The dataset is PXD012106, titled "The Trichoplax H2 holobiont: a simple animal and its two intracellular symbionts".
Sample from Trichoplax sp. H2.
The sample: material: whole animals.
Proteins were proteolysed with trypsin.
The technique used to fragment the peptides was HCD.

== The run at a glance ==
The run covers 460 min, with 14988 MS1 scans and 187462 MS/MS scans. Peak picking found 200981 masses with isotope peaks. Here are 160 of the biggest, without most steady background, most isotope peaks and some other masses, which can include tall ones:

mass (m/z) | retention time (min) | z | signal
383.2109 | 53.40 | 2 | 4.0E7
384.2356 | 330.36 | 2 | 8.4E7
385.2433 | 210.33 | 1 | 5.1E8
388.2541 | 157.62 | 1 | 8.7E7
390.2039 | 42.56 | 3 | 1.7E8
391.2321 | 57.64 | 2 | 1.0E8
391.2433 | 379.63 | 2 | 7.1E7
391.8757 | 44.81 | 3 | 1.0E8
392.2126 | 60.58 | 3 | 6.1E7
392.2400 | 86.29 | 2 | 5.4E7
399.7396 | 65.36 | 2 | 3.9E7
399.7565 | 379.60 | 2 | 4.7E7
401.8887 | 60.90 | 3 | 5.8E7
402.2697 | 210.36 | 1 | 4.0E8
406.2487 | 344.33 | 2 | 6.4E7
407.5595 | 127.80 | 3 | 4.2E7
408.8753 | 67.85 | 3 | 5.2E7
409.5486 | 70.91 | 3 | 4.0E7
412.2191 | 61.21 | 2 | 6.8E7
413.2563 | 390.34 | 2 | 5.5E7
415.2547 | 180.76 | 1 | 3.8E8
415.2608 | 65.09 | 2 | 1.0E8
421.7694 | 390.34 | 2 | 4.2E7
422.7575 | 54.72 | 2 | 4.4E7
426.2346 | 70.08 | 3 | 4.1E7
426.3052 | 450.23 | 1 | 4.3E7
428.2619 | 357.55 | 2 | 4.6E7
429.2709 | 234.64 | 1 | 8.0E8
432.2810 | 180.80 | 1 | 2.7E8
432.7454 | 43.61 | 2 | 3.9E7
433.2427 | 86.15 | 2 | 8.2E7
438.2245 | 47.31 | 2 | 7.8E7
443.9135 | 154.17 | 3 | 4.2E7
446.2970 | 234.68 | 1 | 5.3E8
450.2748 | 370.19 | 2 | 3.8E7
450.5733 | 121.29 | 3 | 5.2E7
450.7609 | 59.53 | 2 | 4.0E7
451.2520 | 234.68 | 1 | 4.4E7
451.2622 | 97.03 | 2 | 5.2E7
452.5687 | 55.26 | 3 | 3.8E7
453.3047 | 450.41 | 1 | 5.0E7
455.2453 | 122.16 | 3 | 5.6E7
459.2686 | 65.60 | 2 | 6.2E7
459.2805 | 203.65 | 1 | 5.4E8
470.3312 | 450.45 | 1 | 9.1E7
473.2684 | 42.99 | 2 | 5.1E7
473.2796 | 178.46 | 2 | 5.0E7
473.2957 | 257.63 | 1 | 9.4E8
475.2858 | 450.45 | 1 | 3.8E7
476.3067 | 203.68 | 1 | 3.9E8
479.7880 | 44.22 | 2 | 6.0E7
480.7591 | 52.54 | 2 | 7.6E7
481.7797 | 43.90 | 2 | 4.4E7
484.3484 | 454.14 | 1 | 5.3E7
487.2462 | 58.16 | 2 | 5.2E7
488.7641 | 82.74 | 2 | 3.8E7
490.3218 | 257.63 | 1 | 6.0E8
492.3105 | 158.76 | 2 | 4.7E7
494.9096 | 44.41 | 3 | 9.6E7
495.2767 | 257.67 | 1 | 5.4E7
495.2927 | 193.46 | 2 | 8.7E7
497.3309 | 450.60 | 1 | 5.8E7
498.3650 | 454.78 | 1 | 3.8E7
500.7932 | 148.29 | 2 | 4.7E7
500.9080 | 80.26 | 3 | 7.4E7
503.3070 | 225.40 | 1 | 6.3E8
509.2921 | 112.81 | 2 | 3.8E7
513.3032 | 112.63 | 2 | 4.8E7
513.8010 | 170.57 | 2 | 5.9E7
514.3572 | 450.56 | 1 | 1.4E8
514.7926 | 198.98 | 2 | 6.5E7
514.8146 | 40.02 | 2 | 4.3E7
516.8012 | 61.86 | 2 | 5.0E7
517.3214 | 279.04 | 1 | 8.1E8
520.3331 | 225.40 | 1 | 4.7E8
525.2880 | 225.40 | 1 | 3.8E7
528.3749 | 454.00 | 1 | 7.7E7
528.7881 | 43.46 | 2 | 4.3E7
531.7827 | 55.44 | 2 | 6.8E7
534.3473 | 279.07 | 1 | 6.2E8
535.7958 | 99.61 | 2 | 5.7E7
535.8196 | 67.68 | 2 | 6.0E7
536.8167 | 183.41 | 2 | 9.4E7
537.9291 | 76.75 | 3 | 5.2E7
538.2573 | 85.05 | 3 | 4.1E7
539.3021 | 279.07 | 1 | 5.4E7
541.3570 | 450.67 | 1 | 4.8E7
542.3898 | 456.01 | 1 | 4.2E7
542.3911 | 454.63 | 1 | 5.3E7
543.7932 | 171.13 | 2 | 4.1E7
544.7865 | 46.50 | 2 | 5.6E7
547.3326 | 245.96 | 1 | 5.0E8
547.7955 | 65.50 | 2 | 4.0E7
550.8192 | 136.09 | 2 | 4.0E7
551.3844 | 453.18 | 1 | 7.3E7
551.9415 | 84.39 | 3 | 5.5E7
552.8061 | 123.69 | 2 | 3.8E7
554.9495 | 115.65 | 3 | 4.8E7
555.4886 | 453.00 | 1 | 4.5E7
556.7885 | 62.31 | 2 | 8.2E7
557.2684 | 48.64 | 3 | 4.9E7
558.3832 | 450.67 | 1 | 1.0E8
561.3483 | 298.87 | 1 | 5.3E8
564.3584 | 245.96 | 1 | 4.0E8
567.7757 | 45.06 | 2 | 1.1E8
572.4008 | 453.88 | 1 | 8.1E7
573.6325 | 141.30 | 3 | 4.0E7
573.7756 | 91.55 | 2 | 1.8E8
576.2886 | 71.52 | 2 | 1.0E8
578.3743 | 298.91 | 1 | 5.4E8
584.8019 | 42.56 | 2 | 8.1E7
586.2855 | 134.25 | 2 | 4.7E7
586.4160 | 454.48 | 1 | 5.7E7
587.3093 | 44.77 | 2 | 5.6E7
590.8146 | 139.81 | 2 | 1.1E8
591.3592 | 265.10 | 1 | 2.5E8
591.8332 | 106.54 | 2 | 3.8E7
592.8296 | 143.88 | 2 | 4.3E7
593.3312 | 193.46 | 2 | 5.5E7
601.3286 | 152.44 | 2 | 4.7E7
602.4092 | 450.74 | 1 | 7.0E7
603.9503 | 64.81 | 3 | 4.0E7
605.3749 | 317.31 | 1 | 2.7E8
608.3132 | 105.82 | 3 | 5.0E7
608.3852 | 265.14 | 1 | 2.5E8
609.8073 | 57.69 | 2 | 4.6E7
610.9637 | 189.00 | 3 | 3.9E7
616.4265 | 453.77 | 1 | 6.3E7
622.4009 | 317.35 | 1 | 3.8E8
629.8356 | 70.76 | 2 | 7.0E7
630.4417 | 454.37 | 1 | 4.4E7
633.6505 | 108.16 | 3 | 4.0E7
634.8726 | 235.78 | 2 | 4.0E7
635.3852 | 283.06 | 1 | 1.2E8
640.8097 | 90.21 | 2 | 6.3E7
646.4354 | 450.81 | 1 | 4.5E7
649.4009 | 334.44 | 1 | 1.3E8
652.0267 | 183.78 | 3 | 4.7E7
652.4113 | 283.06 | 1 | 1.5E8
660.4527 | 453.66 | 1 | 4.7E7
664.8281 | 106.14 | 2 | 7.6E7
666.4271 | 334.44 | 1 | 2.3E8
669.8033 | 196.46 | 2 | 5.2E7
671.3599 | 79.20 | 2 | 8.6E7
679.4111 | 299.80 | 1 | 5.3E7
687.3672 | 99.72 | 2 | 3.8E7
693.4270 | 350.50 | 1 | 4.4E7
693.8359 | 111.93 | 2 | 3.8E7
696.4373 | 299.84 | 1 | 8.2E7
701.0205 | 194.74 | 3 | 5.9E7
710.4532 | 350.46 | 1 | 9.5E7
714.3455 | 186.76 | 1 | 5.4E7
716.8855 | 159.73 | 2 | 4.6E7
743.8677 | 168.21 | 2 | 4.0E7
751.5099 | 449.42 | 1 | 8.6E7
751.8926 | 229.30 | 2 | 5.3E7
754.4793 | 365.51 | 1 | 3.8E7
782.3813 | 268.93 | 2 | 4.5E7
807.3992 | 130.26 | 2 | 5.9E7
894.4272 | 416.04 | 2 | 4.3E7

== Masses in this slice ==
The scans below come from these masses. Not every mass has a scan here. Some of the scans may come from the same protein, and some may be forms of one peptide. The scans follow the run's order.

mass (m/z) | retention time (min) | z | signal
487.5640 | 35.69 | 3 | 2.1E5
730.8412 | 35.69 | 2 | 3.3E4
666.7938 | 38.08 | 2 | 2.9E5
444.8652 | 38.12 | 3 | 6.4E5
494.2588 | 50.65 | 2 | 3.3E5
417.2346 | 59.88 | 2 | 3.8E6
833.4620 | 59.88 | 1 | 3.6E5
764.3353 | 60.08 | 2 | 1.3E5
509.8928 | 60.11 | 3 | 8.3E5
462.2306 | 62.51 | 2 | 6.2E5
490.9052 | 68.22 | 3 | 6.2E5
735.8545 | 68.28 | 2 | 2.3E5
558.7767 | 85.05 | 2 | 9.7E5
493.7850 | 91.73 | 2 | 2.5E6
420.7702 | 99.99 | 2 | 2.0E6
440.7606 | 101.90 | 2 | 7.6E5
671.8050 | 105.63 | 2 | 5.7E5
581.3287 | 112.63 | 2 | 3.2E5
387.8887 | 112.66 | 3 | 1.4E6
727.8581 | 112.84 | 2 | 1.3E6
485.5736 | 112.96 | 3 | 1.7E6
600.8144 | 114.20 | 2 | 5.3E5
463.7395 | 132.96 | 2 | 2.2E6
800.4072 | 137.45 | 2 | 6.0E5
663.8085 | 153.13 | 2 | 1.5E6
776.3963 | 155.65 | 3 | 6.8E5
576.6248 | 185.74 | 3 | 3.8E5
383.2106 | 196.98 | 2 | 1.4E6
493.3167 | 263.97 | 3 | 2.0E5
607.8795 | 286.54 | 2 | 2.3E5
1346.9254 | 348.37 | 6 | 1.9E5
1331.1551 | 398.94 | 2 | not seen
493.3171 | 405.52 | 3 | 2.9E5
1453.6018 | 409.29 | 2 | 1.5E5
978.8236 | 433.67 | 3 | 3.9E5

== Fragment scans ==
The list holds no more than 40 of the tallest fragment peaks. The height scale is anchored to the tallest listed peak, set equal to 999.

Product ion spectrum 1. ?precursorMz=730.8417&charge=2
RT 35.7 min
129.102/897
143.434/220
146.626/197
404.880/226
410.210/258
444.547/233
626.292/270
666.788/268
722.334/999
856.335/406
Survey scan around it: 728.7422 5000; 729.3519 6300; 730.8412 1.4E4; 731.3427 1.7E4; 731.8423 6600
Fragment matches:
626.292	y5
666.788	y11^2
722.334	precursor-17^2
856.335	y7
Proposed sequence: KFSNKDDNYSSR
Match probability: 90%

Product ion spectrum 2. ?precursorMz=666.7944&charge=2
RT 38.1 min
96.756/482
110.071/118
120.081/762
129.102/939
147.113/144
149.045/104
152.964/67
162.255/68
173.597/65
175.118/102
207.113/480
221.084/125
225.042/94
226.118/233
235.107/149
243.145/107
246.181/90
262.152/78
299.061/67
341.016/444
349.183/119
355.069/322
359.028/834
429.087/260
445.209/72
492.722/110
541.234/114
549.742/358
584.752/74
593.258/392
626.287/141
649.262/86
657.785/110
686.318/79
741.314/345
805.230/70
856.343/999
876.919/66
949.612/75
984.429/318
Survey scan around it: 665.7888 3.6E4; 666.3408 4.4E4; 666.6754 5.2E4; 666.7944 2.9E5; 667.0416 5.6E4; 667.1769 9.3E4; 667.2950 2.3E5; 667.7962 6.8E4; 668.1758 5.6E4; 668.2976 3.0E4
Fragment matches:
120.081	Imm-F
175.118	y1
207.113	a2
235.107	b2
243.145	internal NK
262.152	y2
349.183	y3
492.722	y8^2
541.234	y9-17^2
549.742	y9^2
584.752	y10-17^2
593.258	y10^2
626.287	y5
657.785	precursor-18^2
741.314	y6
856.343	y7
984.429	y8
Proposed sequence: FSNKDDNYSSR
Match probability: 99%

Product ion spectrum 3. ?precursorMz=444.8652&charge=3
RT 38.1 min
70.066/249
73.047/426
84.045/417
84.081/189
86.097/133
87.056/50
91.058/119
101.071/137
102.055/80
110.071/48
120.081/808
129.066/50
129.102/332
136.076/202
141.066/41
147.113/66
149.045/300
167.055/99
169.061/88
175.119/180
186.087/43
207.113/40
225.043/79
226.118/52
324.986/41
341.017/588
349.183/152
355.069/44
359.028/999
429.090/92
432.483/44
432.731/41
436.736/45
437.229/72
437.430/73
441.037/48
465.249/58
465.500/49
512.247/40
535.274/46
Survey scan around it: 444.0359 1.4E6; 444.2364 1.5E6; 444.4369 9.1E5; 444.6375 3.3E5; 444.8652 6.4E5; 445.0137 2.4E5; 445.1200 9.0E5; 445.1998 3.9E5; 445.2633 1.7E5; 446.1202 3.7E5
Fragment matches:
84.081	Imm-K-17
87.056	Imm-N
120.081	Imm-F
136.076	Imm-Y
175.119	y1
207.113	a2
349.183	y3
512.247	y4
Proposed sequence: FSNKDDNYSSR
Match probability: 90%

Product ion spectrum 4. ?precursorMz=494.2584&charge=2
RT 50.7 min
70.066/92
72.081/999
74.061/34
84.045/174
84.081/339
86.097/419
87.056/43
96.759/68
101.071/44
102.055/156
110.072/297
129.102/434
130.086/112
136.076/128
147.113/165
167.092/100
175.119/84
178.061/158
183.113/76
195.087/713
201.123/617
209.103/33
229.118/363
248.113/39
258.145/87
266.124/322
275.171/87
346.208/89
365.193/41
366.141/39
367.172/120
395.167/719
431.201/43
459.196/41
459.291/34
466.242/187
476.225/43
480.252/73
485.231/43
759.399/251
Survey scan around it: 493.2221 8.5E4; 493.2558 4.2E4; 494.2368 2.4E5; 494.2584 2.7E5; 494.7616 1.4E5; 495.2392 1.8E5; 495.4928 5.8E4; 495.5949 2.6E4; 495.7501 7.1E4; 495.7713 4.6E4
Fragment matches:
72.081	Imm-V
84.045	Imm-E-18
84.081	Imm-K-17
86.097	Imm-L/I
87.056	Imm-N
101.071	Imm-Q
102.055	Imm-E
129.102	y1-18
130.086	y1-17
147.113	y1
201.123	a2
229.118	b2
258.145	y2-17
275.171	y2
346.208	y3
459.291	y4
759.399	y7
Proposed sequence: VEANDLAQK
Match probability: 99%

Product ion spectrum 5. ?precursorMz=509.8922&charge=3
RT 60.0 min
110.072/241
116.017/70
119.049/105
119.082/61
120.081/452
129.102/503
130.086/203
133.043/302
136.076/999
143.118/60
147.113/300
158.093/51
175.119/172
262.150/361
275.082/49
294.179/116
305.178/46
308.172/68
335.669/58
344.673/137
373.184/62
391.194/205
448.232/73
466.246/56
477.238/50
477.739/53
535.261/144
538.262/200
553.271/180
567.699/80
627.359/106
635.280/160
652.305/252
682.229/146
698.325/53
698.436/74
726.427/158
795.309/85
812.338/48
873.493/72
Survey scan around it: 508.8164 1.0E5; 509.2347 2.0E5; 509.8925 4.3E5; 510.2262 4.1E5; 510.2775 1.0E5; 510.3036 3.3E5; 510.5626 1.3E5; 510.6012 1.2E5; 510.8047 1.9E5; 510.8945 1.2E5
Fragment matches:
110.072	Imm-H
120.081	Imm-F
133.043	Imm-C(cam)
136.076	Imm-Y
143.118	a2
158.093	y1-17
175.119	y1
262.150	y2
275.082	internal C(cam)N
308.172	b3
373.184	y3-18
391.194	y3
448.232	b5-18
466.246	b5
535.261	b6-18
538.262	y4
553.271	b6
635.280	y5-17
652.305	y5
698.325	b7-18
795.309	y6-17
812.338	y6
Proposed sequence: AVHSASYC(cam)NFESR
Match probability: 99%

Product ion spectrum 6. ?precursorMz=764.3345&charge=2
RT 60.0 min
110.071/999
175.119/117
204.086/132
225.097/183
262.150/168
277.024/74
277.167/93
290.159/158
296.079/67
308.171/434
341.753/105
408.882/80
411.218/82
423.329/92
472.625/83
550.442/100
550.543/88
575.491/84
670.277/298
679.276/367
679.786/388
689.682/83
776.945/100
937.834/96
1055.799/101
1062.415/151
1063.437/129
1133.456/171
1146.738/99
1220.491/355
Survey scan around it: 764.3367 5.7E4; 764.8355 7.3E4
Same neutral mass as scan 5, at another charge and at about the same time. Recurring here: scan 5's b3, y1 and y2.
Fragment matches:
110.071	Imm-H
175.119	y1
225.097	internal HS
262.150	y2
290.159	b3-18
308.171	b3
670.277	y11-18^2
679.276	y11^2
1062.415	y8
1133.456	y9
1220.491	y10
Proposed sequence: AVHSASYC(cam)NFESR
Match probability: 99%

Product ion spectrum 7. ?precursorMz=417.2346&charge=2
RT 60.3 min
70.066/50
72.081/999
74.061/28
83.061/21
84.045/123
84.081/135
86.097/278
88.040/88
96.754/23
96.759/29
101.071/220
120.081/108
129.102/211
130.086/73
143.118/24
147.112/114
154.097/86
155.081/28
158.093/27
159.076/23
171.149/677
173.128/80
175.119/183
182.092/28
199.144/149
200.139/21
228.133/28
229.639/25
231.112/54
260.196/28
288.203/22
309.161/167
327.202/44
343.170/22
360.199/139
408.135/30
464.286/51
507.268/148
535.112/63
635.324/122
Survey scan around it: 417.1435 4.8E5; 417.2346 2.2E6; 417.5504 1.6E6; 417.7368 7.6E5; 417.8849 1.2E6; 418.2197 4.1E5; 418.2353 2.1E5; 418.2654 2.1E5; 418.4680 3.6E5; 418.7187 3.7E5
Fragment matches:
72.081	Imm-V
84.045	Imm-Q-17
101.071	Imm-Q
120.081	Imm-F
158.093	y1-17
171.149	a2
175.119	y1
199.144	b2
200.139	internal VQ-28
228.133	internal VQ
327.202	b3
343.170	y3-17
360.199	y3
507.268	y4
635.324	y5
Proposed sequence: VVQFGQR
Match probability: 95%

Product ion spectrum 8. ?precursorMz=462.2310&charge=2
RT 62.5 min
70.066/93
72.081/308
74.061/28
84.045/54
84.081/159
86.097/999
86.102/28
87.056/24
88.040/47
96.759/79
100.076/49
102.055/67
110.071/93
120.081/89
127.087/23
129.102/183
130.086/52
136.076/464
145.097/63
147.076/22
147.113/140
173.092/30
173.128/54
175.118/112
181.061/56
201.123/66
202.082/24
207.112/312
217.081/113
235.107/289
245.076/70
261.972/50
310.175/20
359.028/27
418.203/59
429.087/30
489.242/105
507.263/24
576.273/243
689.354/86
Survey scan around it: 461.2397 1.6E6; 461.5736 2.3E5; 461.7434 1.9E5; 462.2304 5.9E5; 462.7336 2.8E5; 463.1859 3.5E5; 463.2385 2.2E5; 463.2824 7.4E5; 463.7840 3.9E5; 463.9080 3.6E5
Fragment matches:
86.097	Imm-L/I
88.040	Imm-D
136.076	Imm-Y
173.128	internal IS-28
175.118	y1
201.123	internal IS
207.112	a2
235.107	b2
418.203	y4
489.242	y5
576.273	y6
689.354	y7
Proposed sequence: YAISAAGDR
Match probability: 98%

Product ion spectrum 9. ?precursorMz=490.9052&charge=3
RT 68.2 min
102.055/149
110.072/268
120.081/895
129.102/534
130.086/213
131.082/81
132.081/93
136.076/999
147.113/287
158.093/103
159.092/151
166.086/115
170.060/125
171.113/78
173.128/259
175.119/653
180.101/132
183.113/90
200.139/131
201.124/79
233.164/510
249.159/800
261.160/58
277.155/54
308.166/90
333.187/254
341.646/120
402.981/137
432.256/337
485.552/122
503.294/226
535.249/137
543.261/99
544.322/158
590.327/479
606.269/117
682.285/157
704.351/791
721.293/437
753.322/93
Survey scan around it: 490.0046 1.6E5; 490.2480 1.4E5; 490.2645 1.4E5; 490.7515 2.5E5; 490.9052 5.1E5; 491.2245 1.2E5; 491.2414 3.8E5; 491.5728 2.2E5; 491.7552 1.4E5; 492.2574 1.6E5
Fragment matches:
120.081	Imm-F
158.093	y1-17
175.119	y1
341.646	b6^2
432.256	y4
503.294	y5
535.249	b5
590.327	y6
682.285	b6
753.322	b7
Proposed sequence: KGFSDM(ox)AQSAVTGR
Match probability: 99%

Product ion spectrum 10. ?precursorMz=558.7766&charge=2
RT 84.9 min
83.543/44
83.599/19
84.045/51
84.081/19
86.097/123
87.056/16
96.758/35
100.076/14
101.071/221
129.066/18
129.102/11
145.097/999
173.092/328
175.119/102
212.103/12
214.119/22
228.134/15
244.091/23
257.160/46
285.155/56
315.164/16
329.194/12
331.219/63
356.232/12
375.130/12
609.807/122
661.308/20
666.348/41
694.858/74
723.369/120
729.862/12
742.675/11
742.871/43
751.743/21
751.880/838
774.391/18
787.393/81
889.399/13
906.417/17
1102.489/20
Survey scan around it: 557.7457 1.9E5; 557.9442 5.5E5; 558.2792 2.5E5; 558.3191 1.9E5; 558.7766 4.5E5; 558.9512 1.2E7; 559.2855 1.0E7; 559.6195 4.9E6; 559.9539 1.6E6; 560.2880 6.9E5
Fragment matches:
86.097	Imm-L/I
101.071	a2
129.066	b2
175.119	y1
244.091	b3
329.194	y3
661.308	y6
774.391	y7
Proposed sequence: GADVIC(cam)ATPGR
Match probability: 90%

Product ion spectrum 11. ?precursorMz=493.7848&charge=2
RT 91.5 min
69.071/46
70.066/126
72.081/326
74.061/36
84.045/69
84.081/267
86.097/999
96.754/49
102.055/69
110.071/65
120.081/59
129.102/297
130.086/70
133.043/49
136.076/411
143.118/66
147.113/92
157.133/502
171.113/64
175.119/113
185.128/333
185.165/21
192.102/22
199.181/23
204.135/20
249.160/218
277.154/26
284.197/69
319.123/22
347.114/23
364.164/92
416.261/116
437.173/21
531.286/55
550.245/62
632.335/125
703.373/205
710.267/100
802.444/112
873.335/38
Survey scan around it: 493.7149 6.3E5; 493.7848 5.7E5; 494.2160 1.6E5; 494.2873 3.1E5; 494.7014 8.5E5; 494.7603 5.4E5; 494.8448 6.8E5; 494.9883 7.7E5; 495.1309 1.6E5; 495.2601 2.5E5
Fragment matches:
72.081	Imm-V
74.061	Imm-T
86.097	Imm-L/I
143.118	internal VA-28
157.133	a2
171.113	internal VA
175.119	y1
185.128	b2
284.197	b3
416.261	y4
531.286	y5
632.335	y6
703.373	y7
802.444	y8
Proposed sequence: AIVATDVAAR
Match probability: 99%

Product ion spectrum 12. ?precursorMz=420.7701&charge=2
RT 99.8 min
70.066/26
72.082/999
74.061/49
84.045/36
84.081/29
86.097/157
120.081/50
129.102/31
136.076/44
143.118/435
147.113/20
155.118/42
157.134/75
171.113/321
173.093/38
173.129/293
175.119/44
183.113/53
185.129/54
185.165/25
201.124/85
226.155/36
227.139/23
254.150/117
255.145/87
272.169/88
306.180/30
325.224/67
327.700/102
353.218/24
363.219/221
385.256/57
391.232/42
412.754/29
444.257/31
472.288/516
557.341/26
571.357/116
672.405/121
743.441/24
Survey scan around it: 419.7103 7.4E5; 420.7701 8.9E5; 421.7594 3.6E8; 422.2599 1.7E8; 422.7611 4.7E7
Fragment matches:
70.066	Imm-P
72.082	Imm-V
74.061	Imm-T
86.097	Imm-L/I
157.134	a2
175.119	y1
185.129	b2
444.257	y4
557.341	y5
Proposed sequence: AIVIAPTR
Match probability: 95%

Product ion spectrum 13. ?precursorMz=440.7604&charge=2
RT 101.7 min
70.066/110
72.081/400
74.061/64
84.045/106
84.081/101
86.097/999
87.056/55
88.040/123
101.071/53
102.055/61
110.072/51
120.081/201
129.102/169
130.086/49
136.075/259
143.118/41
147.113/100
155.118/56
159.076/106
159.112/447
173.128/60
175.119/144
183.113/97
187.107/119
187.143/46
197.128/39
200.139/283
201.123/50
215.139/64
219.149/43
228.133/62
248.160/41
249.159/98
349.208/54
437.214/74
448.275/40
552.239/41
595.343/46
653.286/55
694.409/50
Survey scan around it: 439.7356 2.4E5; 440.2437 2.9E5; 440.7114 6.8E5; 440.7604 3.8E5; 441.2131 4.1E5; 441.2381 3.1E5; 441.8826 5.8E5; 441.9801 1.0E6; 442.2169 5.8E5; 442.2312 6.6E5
Fragment matches:
72.081	Imm-V
74.061	Imm-T
84.081	Imm-K-17
120.081	Imm-F
129.102	y1-18
130.086	y1-17
147.113	y1
159.112	a2
187.107	b2
248.160	y2
349.208	y3
448.275	y4
595.343	y5
694.409	y6
Proposed sequence: SVVFVTTK
Match probability: 99%

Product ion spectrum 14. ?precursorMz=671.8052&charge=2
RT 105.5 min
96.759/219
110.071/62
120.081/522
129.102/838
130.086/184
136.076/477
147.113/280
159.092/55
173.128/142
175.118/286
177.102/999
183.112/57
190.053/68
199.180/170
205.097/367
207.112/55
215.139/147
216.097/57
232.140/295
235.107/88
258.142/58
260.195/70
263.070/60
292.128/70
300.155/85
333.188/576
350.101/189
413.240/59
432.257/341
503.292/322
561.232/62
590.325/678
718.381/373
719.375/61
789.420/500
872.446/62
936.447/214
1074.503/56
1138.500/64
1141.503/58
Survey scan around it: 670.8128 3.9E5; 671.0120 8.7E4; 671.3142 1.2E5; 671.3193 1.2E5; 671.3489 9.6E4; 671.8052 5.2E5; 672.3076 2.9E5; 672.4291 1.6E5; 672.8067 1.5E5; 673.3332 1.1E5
Relative to scan 9, the neutral mass is about 128.10 Da lighter. Shared peaks include scan 9's y1, y4, y5 and y6.
Fragment matches:
120.081	Imm-F
175.118	y1
177.102	a2
205.097	b2
207.112	internal FS-28
216.097	internal QS
232.140	y2
235.107	internal FS
258.142	internal SAV
263.070	internal DM(ox)
292.128	b3
333.188	y3
350.101	internal SDM(ox)
432.257	y4
503.292	y5
561.232	b6-64
590.325	y6
718.381	y7
789.420	y8
936.447	y9
1138.500	y11
Proposed sequence: GFSDM(ox)AQSAVTGR
Match probability: 99%

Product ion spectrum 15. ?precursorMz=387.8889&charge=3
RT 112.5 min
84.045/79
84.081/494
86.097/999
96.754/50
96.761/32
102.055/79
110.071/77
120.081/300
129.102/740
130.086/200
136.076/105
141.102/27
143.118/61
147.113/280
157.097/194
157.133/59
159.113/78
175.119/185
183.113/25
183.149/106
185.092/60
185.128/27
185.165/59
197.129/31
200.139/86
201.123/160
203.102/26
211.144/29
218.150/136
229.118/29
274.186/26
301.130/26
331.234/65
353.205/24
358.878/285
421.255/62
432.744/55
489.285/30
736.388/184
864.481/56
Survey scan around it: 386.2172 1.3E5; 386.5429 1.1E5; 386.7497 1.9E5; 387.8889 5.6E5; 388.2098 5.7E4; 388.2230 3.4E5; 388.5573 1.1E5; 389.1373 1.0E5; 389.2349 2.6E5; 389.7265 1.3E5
Fragment matches:
84.045	Imm-E-18
84.081	Imm-K-17
86.097	Imm-L/I
102.055	Imm-E
120.081	Imm-F
129.102	y1-18
130.086	y1-17
147.113	y1
157.097	a2
157.133	internal IA-28
183.149	internal PL-28
185.092	b2
185.128	internal IA
200.139	y2-18
201.123	y2-17
211.144	internal PL
218.150	y2
331.234	y3
358.878	y9^3
432.744	y7^2
489.285	y8^2
736.388	y6
864.481	y7
Proposed sequence: SPLKFEEIAK
Match probability: 99%

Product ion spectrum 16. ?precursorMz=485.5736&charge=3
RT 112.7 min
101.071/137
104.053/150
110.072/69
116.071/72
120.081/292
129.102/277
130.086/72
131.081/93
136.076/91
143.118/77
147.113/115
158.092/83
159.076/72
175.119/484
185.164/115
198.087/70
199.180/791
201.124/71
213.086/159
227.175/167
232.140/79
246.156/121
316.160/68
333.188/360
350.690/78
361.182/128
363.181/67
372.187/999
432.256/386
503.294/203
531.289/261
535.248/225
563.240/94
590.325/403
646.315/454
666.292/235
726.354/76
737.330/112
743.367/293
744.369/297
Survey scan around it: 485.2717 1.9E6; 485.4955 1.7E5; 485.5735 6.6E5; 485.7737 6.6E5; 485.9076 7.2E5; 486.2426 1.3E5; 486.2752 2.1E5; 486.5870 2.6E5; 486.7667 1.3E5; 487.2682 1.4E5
Relative to scan 9, the neutral mass is about 15.99 Da lighter. Shared peaks include that scan's b5, y1, y4, y5 and y6. Moved by the same mass: scan 9's b6 to 666.292, b7 to 737.330.
Fragment matches:
101.071	Imm-Q
104.053	Imm-M
120.081	Imm-F
158.092	y1-17
175.119	y1
232.140	y2
333.188	b3
350.690	y7-18^2
432.256	y4
503.294	y5
535.248	b5
590.325	y6
666.292	b6
737.330	b7
Proposed sequence: KGFSDMAQSAVTGR
Match probability: 99%

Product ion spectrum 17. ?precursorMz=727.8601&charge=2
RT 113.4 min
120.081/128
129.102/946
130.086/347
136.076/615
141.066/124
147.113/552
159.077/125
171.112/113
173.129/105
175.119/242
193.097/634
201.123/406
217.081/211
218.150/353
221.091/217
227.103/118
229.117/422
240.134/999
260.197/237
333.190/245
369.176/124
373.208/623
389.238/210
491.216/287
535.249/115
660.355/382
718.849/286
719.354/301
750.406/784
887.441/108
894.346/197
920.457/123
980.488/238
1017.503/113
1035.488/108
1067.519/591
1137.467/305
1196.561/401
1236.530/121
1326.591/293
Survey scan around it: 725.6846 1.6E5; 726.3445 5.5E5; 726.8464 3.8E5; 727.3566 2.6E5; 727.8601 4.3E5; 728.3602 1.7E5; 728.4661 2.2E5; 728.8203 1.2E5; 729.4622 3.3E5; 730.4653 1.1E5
Fragment matches:
129.102	y1-18
130.086	y1-17
136.076	Imm-Y
141.066	b2-18
147.113	y1
159.077	b2
173.129	internal TV-28
201.123	internal TV
217.081	internal ES
227.103	internal EP
229.117	internal VE
240.134	b3-18
260.197	y2
369.176	b4-18
389.238	y3
491.216	internal EPTY
718.849	precursor-17^2
719.354	precursor-17^2 M+1
750.406	y6
980.488	y8
1067.519	y9
1196.561	y10
Proposed sequence: GTVESTEPTYELK selected as M+1
Match probability: 90%

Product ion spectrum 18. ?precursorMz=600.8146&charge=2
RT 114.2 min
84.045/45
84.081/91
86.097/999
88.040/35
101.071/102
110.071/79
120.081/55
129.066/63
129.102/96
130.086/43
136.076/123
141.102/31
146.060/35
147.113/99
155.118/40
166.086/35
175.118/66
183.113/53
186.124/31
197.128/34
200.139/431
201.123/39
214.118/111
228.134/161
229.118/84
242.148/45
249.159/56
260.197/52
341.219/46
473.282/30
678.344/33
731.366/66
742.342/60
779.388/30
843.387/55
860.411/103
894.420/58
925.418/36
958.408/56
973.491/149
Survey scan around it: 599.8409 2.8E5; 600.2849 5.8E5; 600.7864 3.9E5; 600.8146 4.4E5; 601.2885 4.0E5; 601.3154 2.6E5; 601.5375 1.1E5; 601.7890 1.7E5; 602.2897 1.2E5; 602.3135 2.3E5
Fragment matches:
84.045	Imm-E-18
86.097	Imm-L/I
101.071	Imm-Q
175.118	y1
200.139	a2
228.134	b2
242.148	internal IQ
341.219	b3
473.282	y4
731.366	y6
843.387	y7-17
860.411	y7
973.491	y8
Proposed sequence: NIIEEEGIQR
Match probability: 99%

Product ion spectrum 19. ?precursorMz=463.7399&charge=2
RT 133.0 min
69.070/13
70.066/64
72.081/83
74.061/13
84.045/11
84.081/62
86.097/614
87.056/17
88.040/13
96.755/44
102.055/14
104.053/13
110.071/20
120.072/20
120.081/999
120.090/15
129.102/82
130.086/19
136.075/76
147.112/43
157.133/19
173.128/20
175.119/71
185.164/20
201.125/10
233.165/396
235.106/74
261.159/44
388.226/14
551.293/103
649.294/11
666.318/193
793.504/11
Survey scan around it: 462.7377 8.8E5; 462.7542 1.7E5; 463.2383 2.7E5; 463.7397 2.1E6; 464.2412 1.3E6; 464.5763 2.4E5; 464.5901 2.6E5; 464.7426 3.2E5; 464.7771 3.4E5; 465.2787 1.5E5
Fragment matches:
72.081	Imm-V
86.097	Imm-L/I
87.056	Imm-N
88.040	Imm-D
120.081	Imm-F
136.075	Imm-Y
175.119	y1
233.165	a2
261.159	b2
388.226	y3
551.293	y4
649.294	y5-17
666.318	y5
Proposed sequence: FLDYNVR
Match probability: 95%

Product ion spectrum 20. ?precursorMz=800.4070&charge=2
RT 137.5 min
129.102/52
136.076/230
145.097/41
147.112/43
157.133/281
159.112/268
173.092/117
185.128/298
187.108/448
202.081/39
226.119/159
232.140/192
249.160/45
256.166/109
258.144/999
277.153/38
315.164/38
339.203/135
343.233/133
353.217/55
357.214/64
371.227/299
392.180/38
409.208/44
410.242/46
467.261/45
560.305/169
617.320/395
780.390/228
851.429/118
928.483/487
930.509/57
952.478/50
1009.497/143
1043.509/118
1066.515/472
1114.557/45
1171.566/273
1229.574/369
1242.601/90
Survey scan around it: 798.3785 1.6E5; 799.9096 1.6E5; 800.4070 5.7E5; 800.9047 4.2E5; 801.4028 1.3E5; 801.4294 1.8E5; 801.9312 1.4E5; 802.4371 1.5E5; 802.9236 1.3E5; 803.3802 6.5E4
Fragment matches:
129.102	y1-18
136.076	Imm-Y
145.097	internal TA-28
147.112	y1
157.133	internal AL-28
159.112	a2
173.092	internal TA
185.128	internal AL
187.108	b2
226.119	internal PQ
249.160	internal LY-28
258.144	b3
277.153	internal LY
343.233	a4
353.217	b4-18
371.227	b4
560.305	y5
617.320	y6
780.390	y7
851.429	y8
952.478	y9
1009.497	y10
1066.515	y11
1229.574	y12
Proposed sequence: SVALYGGTAYGPQTSK
Match probability: 99%

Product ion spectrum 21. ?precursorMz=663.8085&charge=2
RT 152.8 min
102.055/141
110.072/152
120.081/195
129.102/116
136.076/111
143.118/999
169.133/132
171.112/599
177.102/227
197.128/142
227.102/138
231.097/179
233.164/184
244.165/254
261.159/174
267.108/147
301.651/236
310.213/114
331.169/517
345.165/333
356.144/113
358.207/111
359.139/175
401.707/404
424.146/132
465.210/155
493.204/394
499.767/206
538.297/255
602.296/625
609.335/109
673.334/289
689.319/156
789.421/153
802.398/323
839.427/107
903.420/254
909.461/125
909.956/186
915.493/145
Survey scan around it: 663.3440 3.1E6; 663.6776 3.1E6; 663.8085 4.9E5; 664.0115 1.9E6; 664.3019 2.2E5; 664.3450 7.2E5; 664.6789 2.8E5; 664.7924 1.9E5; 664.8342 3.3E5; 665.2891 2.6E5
Fragment matches:
120.081	Imm-F
177.102	a2
789.421	y8
903.420	y9-17
Proposed sequence: GFSDMAQSAVTGR
Match probability: 60%

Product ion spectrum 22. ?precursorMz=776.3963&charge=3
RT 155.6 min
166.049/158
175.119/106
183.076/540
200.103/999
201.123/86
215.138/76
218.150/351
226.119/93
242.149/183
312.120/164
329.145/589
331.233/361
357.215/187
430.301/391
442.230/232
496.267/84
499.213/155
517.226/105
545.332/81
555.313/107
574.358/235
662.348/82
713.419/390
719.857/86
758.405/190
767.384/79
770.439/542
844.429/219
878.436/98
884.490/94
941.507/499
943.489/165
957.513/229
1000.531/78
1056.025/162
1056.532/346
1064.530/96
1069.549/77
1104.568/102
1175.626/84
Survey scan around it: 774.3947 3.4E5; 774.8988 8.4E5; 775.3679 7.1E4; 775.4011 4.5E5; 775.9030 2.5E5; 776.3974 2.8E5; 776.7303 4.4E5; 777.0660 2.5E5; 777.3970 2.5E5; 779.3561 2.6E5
Fragment matches:
183.076	b2-17
200.103	b2
201.123	y2-17
218.150	y2
226.119	internal GPA
242.149	internal LQ
312.120	b3-17
329.145	b3
331.233	y3
357.215	y7^2
430.301	y4
442.230	b4
545.332	y5
555.313	b5
713.419	y7
770.439	y8
884.490	y9
941.507	y10
943.489	y18^2
1056.025	y20-17^2
1056.532	y11
1064.530	y20^2
1069.549	b9
Proposed sequence: AQELLQKEETTDGNGPADVLAK
Match probability: 99%

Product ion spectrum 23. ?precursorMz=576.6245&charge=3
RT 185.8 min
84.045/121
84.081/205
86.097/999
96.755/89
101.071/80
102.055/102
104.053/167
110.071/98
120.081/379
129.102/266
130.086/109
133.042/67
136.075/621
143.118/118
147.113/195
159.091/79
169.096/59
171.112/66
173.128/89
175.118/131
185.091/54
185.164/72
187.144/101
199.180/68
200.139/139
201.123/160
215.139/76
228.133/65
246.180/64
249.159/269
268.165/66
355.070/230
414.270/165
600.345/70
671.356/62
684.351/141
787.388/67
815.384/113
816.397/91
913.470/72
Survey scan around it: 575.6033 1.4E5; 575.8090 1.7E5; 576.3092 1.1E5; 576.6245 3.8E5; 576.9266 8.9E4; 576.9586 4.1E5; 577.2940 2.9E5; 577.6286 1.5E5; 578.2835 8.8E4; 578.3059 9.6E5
Fragment matches:
84.045	Imm-E-18
84.081	Imm-K-17
102.055	Imm-E
104.053	Imm-M
129.102	y1-18
130.086	y1-17
147.113	y1
159.091	Imm-W
201.123	a2
246.180	y2
268.165	internal PAV
414.270	y4
600.345	y5
684.351	b6
787.388	a7
815.384	b7
913.470	y8
Proposed sequence: VEMRPAMPSEWPAVK
Match probability: 90%

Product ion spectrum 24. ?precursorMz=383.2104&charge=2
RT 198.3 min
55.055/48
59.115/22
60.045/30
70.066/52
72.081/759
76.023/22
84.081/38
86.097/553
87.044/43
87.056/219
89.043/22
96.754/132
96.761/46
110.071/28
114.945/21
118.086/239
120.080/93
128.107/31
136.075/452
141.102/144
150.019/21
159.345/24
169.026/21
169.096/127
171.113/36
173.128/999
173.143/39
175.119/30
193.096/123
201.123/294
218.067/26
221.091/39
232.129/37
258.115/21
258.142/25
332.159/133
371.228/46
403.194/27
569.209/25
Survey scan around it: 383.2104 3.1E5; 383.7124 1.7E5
Fragment matches:
60.045	a1
72.081	Imm-V
86.097	Imm-L/I
87.056	Imm-N
118.086	y1
136.075	Imm-Y
171.113	internal IG
173.128	a2
193.096	internal GY-28
201.123	b2
221.091	internal GY
232.129	y2
371.228	b4
Proposed sequence: SIIGYNV
Match probability: 95%

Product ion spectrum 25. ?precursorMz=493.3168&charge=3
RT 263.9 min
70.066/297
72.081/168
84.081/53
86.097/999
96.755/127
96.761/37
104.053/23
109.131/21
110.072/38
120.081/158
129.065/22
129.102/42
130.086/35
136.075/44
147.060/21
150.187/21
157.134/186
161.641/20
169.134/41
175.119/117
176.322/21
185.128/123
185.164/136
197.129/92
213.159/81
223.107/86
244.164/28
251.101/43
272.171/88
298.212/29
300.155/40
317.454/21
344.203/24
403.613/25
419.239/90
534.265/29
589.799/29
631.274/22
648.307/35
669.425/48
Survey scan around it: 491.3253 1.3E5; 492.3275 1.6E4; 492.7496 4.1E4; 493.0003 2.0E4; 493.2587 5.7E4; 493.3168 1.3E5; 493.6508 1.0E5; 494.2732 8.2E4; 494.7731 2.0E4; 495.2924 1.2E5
Fragment matches:
70.066	Imm-P
72.081	Imm-V
84.081	Imm-K-17
86.097	Imm-L/I
129.102	y1-18
130.086	y1-17
157.134	a2
185.128	b2
185.164	internal LV-28
213.159	internal LV
244.164	y2
298.212	b3
300.155	internal LAD
669.425	y6
Proposed sequence: ALLVLADLPSLKPK
Match probability: 90%

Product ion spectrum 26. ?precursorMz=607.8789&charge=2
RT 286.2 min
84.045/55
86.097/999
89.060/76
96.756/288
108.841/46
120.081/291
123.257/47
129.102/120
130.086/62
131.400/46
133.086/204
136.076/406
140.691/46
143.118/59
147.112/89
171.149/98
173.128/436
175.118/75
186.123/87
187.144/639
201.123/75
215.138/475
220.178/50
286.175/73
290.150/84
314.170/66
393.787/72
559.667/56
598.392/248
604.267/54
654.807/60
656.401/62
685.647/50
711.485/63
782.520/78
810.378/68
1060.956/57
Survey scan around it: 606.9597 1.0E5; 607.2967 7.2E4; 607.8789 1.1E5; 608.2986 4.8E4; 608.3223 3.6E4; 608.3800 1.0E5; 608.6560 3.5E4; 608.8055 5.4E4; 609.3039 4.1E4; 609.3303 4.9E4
Fragment matches:
84.045	Imm-Q-17
86.097	Imm-L/I
120.081	Imm-F
129.102	y1-18
130.086	y1-17
147.112	y1
187.144	a2
215.138	b2
286.175	b3
290.150	internal AFA
598.392	y5
782.520	y7
Proposed sequence: TLAFALPIIQK
Match probability: 99%

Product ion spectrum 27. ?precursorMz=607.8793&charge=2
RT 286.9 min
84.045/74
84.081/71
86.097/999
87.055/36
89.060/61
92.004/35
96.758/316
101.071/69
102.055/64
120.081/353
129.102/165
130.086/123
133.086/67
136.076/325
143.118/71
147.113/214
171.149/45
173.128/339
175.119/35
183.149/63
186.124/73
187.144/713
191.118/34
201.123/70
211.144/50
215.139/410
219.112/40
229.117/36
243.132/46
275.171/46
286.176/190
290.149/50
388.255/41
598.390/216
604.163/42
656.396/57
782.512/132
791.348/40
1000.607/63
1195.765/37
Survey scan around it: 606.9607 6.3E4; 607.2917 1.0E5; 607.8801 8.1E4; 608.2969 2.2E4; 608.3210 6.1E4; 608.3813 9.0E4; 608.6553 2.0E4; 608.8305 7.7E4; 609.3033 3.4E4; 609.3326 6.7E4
Same precursor as scan 26. Recurring here: that scan's b2, b3, y1, y5 and y7.
Fragment matches:
84.045	Imm-Q-17
84.081	Imm-K-17
86.097	Imm-L/I
101.071	Imm-Q
120.081	Imm-F
129.102	y1-18
130.086	y1-17
147.113	y1
183.149	internal LP-28
187.144	a2
191.118	internal AF-28
211.144	internal LP
215.139	b2
219.112	internal AF
275.171	y2
286.176	b3
290.149	internal AFA
388.255	y3
598.390	y5
782.512	y7
Proposed sequence: TLAFALPIIQK
Match probability: 99%

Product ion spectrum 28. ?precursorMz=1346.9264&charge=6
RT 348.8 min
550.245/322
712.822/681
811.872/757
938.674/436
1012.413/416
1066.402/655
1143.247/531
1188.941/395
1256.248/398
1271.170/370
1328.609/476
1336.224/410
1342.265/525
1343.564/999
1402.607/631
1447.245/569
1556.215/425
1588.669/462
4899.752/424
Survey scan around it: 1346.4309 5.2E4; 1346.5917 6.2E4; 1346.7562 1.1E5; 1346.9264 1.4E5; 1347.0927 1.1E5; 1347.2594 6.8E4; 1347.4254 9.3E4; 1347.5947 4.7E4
Fragment matches: no assignments
Proposed sequence: no confident match

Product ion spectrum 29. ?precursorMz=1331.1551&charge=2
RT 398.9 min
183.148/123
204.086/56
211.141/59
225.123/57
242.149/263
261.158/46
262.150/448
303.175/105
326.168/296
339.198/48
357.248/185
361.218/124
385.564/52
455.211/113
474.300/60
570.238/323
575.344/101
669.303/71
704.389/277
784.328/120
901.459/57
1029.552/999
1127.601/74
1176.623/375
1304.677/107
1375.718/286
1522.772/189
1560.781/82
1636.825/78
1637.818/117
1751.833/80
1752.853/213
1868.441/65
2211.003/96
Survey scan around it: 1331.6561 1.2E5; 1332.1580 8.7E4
Fragment matches:
183.148	internal PI-28
211.141	internal PI
225.123	b2-17
242.149	b2
262.150	y2
326.168	internal PID
339.198	b3
361.218	y3
455.211	internal PIDE
474.300	y4
570.238	internal PIDED
575.344	y5
669.303	internal PIDEDV
704.389	y6
1029.552	y9
1176.623	y10
1304.677	y11
1375.718	y12
1522.772	y13
1636.825	y14
1637.818	y14 M+1
1751.833	y15
Proposed sequence: LQPIDEDVDNFAQFPLDETLVSR
Match probability: 99%

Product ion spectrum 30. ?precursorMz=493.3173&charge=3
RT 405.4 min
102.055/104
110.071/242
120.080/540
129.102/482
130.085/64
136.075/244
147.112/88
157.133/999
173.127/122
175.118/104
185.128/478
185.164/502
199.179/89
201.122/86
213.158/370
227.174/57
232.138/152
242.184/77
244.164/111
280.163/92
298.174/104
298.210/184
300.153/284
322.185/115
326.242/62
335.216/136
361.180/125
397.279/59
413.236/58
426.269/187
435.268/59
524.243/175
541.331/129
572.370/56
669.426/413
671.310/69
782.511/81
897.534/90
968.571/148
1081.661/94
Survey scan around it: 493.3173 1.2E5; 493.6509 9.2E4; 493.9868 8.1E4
The same precursor as scan 25, but 141 min later. Shared peaks include scan 25's b2, b3, y2 and y6.
Fragment matches:
129.102	y1-18
130.085	y1-17
147.112	y1
157.133	a2
173.127	internal SL-28
185.128	b2
185.164	internal LV-28
199.179	internal LL-28
201.122	internal SL
213.158	internal LV
227.174	internal LL
242.184	internal LK
244.164	y2
280.163	internal LPS-18
298.174	internal LPS
298.210	b3
300.153	internal LAD
326.242	internal LLV
335.216	y6^2
397.279	b4
413.236	internal LADL
426.269	internal PSLK
541.331	y10^2
572.370	y5
669.426	y6
782.511	y7
897.534	y8
968.571	y9
1081.661	y10
Proposed sequence: ALLVLADLPSLKPK
Match probability: 99%

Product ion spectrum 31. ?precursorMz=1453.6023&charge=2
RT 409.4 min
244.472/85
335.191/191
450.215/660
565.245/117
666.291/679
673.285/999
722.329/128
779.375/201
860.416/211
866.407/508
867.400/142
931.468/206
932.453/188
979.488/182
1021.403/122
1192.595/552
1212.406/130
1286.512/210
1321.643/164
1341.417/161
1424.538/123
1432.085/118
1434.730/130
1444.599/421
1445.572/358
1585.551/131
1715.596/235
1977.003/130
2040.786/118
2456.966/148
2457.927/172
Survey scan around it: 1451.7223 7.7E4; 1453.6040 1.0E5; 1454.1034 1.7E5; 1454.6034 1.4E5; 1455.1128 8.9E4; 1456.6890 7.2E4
Fragment matches: no assignments
Proposed sequence: no confident match

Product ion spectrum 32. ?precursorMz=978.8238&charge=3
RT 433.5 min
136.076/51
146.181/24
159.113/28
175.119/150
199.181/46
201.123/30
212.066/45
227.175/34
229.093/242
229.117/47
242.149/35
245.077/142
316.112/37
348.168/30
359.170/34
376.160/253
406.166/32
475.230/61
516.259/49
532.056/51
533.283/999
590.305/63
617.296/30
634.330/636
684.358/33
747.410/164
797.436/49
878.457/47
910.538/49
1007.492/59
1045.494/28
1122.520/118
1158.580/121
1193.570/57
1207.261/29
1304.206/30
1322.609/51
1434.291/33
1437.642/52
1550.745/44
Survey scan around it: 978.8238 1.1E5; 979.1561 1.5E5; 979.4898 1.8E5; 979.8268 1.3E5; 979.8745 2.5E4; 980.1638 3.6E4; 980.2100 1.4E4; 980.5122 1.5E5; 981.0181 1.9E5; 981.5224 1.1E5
Fragment matches:
175.119	y1
199.181	internal LL-28
201.123	internal LD-28
212.066	b2-17
227.175	internal LL
229.093	b2
229.117	internal LD
242.149	internal QL
245.077	internal DE
316.112	internal DEA
348.168	a3
359.170	internal PNF
376.160	b3
475.230	b4
516.259	y4-17
533.283	y4
617.296	y5-17
634.330	y5
747.410	y6
878.457	y7
1007.492	y8
1045.494	b9
1122.520	y9
1158.580	b10
1193.570	y10
1322.609	y11
1437.642	y12
Proposed sequence: NNFVLDDVQLLILDEADEMLTPNFR
Match probability: 99%

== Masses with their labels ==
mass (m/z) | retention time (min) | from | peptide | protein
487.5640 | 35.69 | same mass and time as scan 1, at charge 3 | KFSNKDDNYSSR | RNA helicase (B3RW01)
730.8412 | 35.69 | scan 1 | KFSNKDDNYSSR | RNA helicase (B3RW01)
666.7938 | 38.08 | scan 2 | FSNKDDNYSSR | RNA helicase (B3RW01)
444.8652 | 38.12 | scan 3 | FSNKDDNYSSR | RNA helicase (B3RW01)
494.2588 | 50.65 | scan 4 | VEANDLAQK | RNA helicase (B3RW01)
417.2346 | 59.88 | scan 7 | VVQFGQR | ATP synthase subunit (B3RIG8)
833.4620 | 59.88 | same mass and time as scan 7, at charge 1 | VVQFGQR | ATP synthase subunit (B3RIG8)
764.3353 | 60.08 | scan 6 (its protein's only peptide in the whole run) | AVHSASYC(cam)NFESR | Protein kinase domain-containing protein (B3RNH2) (rests on one peptide)
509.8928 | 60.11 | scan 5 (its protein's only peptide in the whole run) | AVHSASYC(cam)NFESR | Protein kinase domain-containing protein (B3RNH2) (rests on one peptide)
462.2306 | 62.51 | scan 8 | YAISAAGDR | RNA helicase (B3RW01)
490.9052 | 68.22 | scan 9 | KGFSDM(ox)AQSAVTGR | ATP synthase subunit (B3RIG8)
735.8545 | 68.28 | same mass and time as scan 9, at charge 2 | KGFSDM(ox)AQSAVTGR | ATP synthase subunit (B3RIG8)
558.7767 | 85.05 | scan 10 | GADVIC(cam)ATPGR | RNA helicase (B3RW01)
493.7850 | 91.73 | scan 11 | AIVATDVAAR | RNA helicase (B3RW01)
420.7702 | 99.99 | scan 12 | AIVIAPTR | RNA helicase (B3RW01)
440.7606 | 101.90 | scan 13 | SVVFVTTK | RNA helicase (B3RW01)
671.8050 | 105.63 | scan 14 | GFSDM(ox)AQSAVTGR | ATP synthase subunit (B3RIG8)
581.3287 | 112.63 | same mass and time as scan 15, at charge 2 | SPLKFEEIAK | RNA helicase (B3RW01)
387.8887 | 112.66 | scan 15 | SPLKFEEIAK | RNA helicase (B3RW01)
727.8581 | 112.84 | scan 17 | GTVESTEPTYELK selected as M+1 | Pyridoxal-dependent decarboxylase domain-containing protein 1 (B3RPQ2)
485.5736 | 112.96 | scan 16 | KGFSDMAQSAVTGR | ATP synthase subunit (B3RIG8)
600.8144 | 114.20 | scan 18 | NIIEEEGIQR | RNA helicase (B3RW01)
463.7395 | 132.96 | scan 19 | FLDYNVR | ATP synthase subunit (B3RIG8)
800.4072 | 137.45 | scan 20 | SVALYGGTAYGPQTSK | RNA helicase (B3RW01)
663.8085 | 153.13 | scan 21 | GFSDMAQSAVTGR (uncertain) | ATP synthase subunit (B3RIG8), if the peptide is right
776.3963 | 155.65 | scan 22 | AQELLQKEETTDGNGPADVLAK | RNA helicase (B3RW01)
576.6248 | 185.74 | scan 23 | VEMRPAMPSEWPAVK | ATP synthase subunit (B3RIG8)
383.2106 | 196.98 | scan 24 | SIIGYNV | ATP synthase subunit (B3RIG8)
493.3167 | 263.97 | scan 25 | ALLVLADLPSLKPK | RNA helicase (B3RW01)
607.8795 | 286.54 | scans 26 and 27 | TLAFALPIIQK | RNA helicase (B3RW01)
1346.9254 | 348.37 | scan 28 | not assigned | -
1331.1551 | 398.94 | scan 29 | LQPIDEDVDNFAQFPLDETLVSR | RNA helicase (B3RW01)
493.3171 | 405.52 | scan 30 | ALLVLADLPSLKPK | RNA helicase (B3RW01)
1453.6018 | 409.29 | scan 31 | not assigned | -
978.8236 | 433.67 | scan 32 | NNFVLDDVQLLILDEADEMLTPNFR | RNA helicase (B3RW01)

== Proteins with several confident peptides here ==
- Scans 1, 2, 3, 4, 8, 10, 11, 12, 13, 15, 18, 20, 22, 25, 26, 27, 29, 30 and 32: 16 peptides of RNA helicase (TRIADDRAFT_55837, B3RW01, Trichoplax adhaerens). These scans cover residues 85-107, 144-154, 166-173, 192-207, 211-221, 229-253, 318-344, 378-387, 453-471, 487-522 and 540-551 of its 651 residues.
- Scans 7, 9, 14, 16, 19, 23 and 24: 6 peptides of ATP synthase subunit (TRIADDRAFT_51313, B3RIG8, Trichoplax adhaerens). These scans cover residues 5-11, 47-82 and 108-114 of its 114 residues. Scan 21 may belong here too.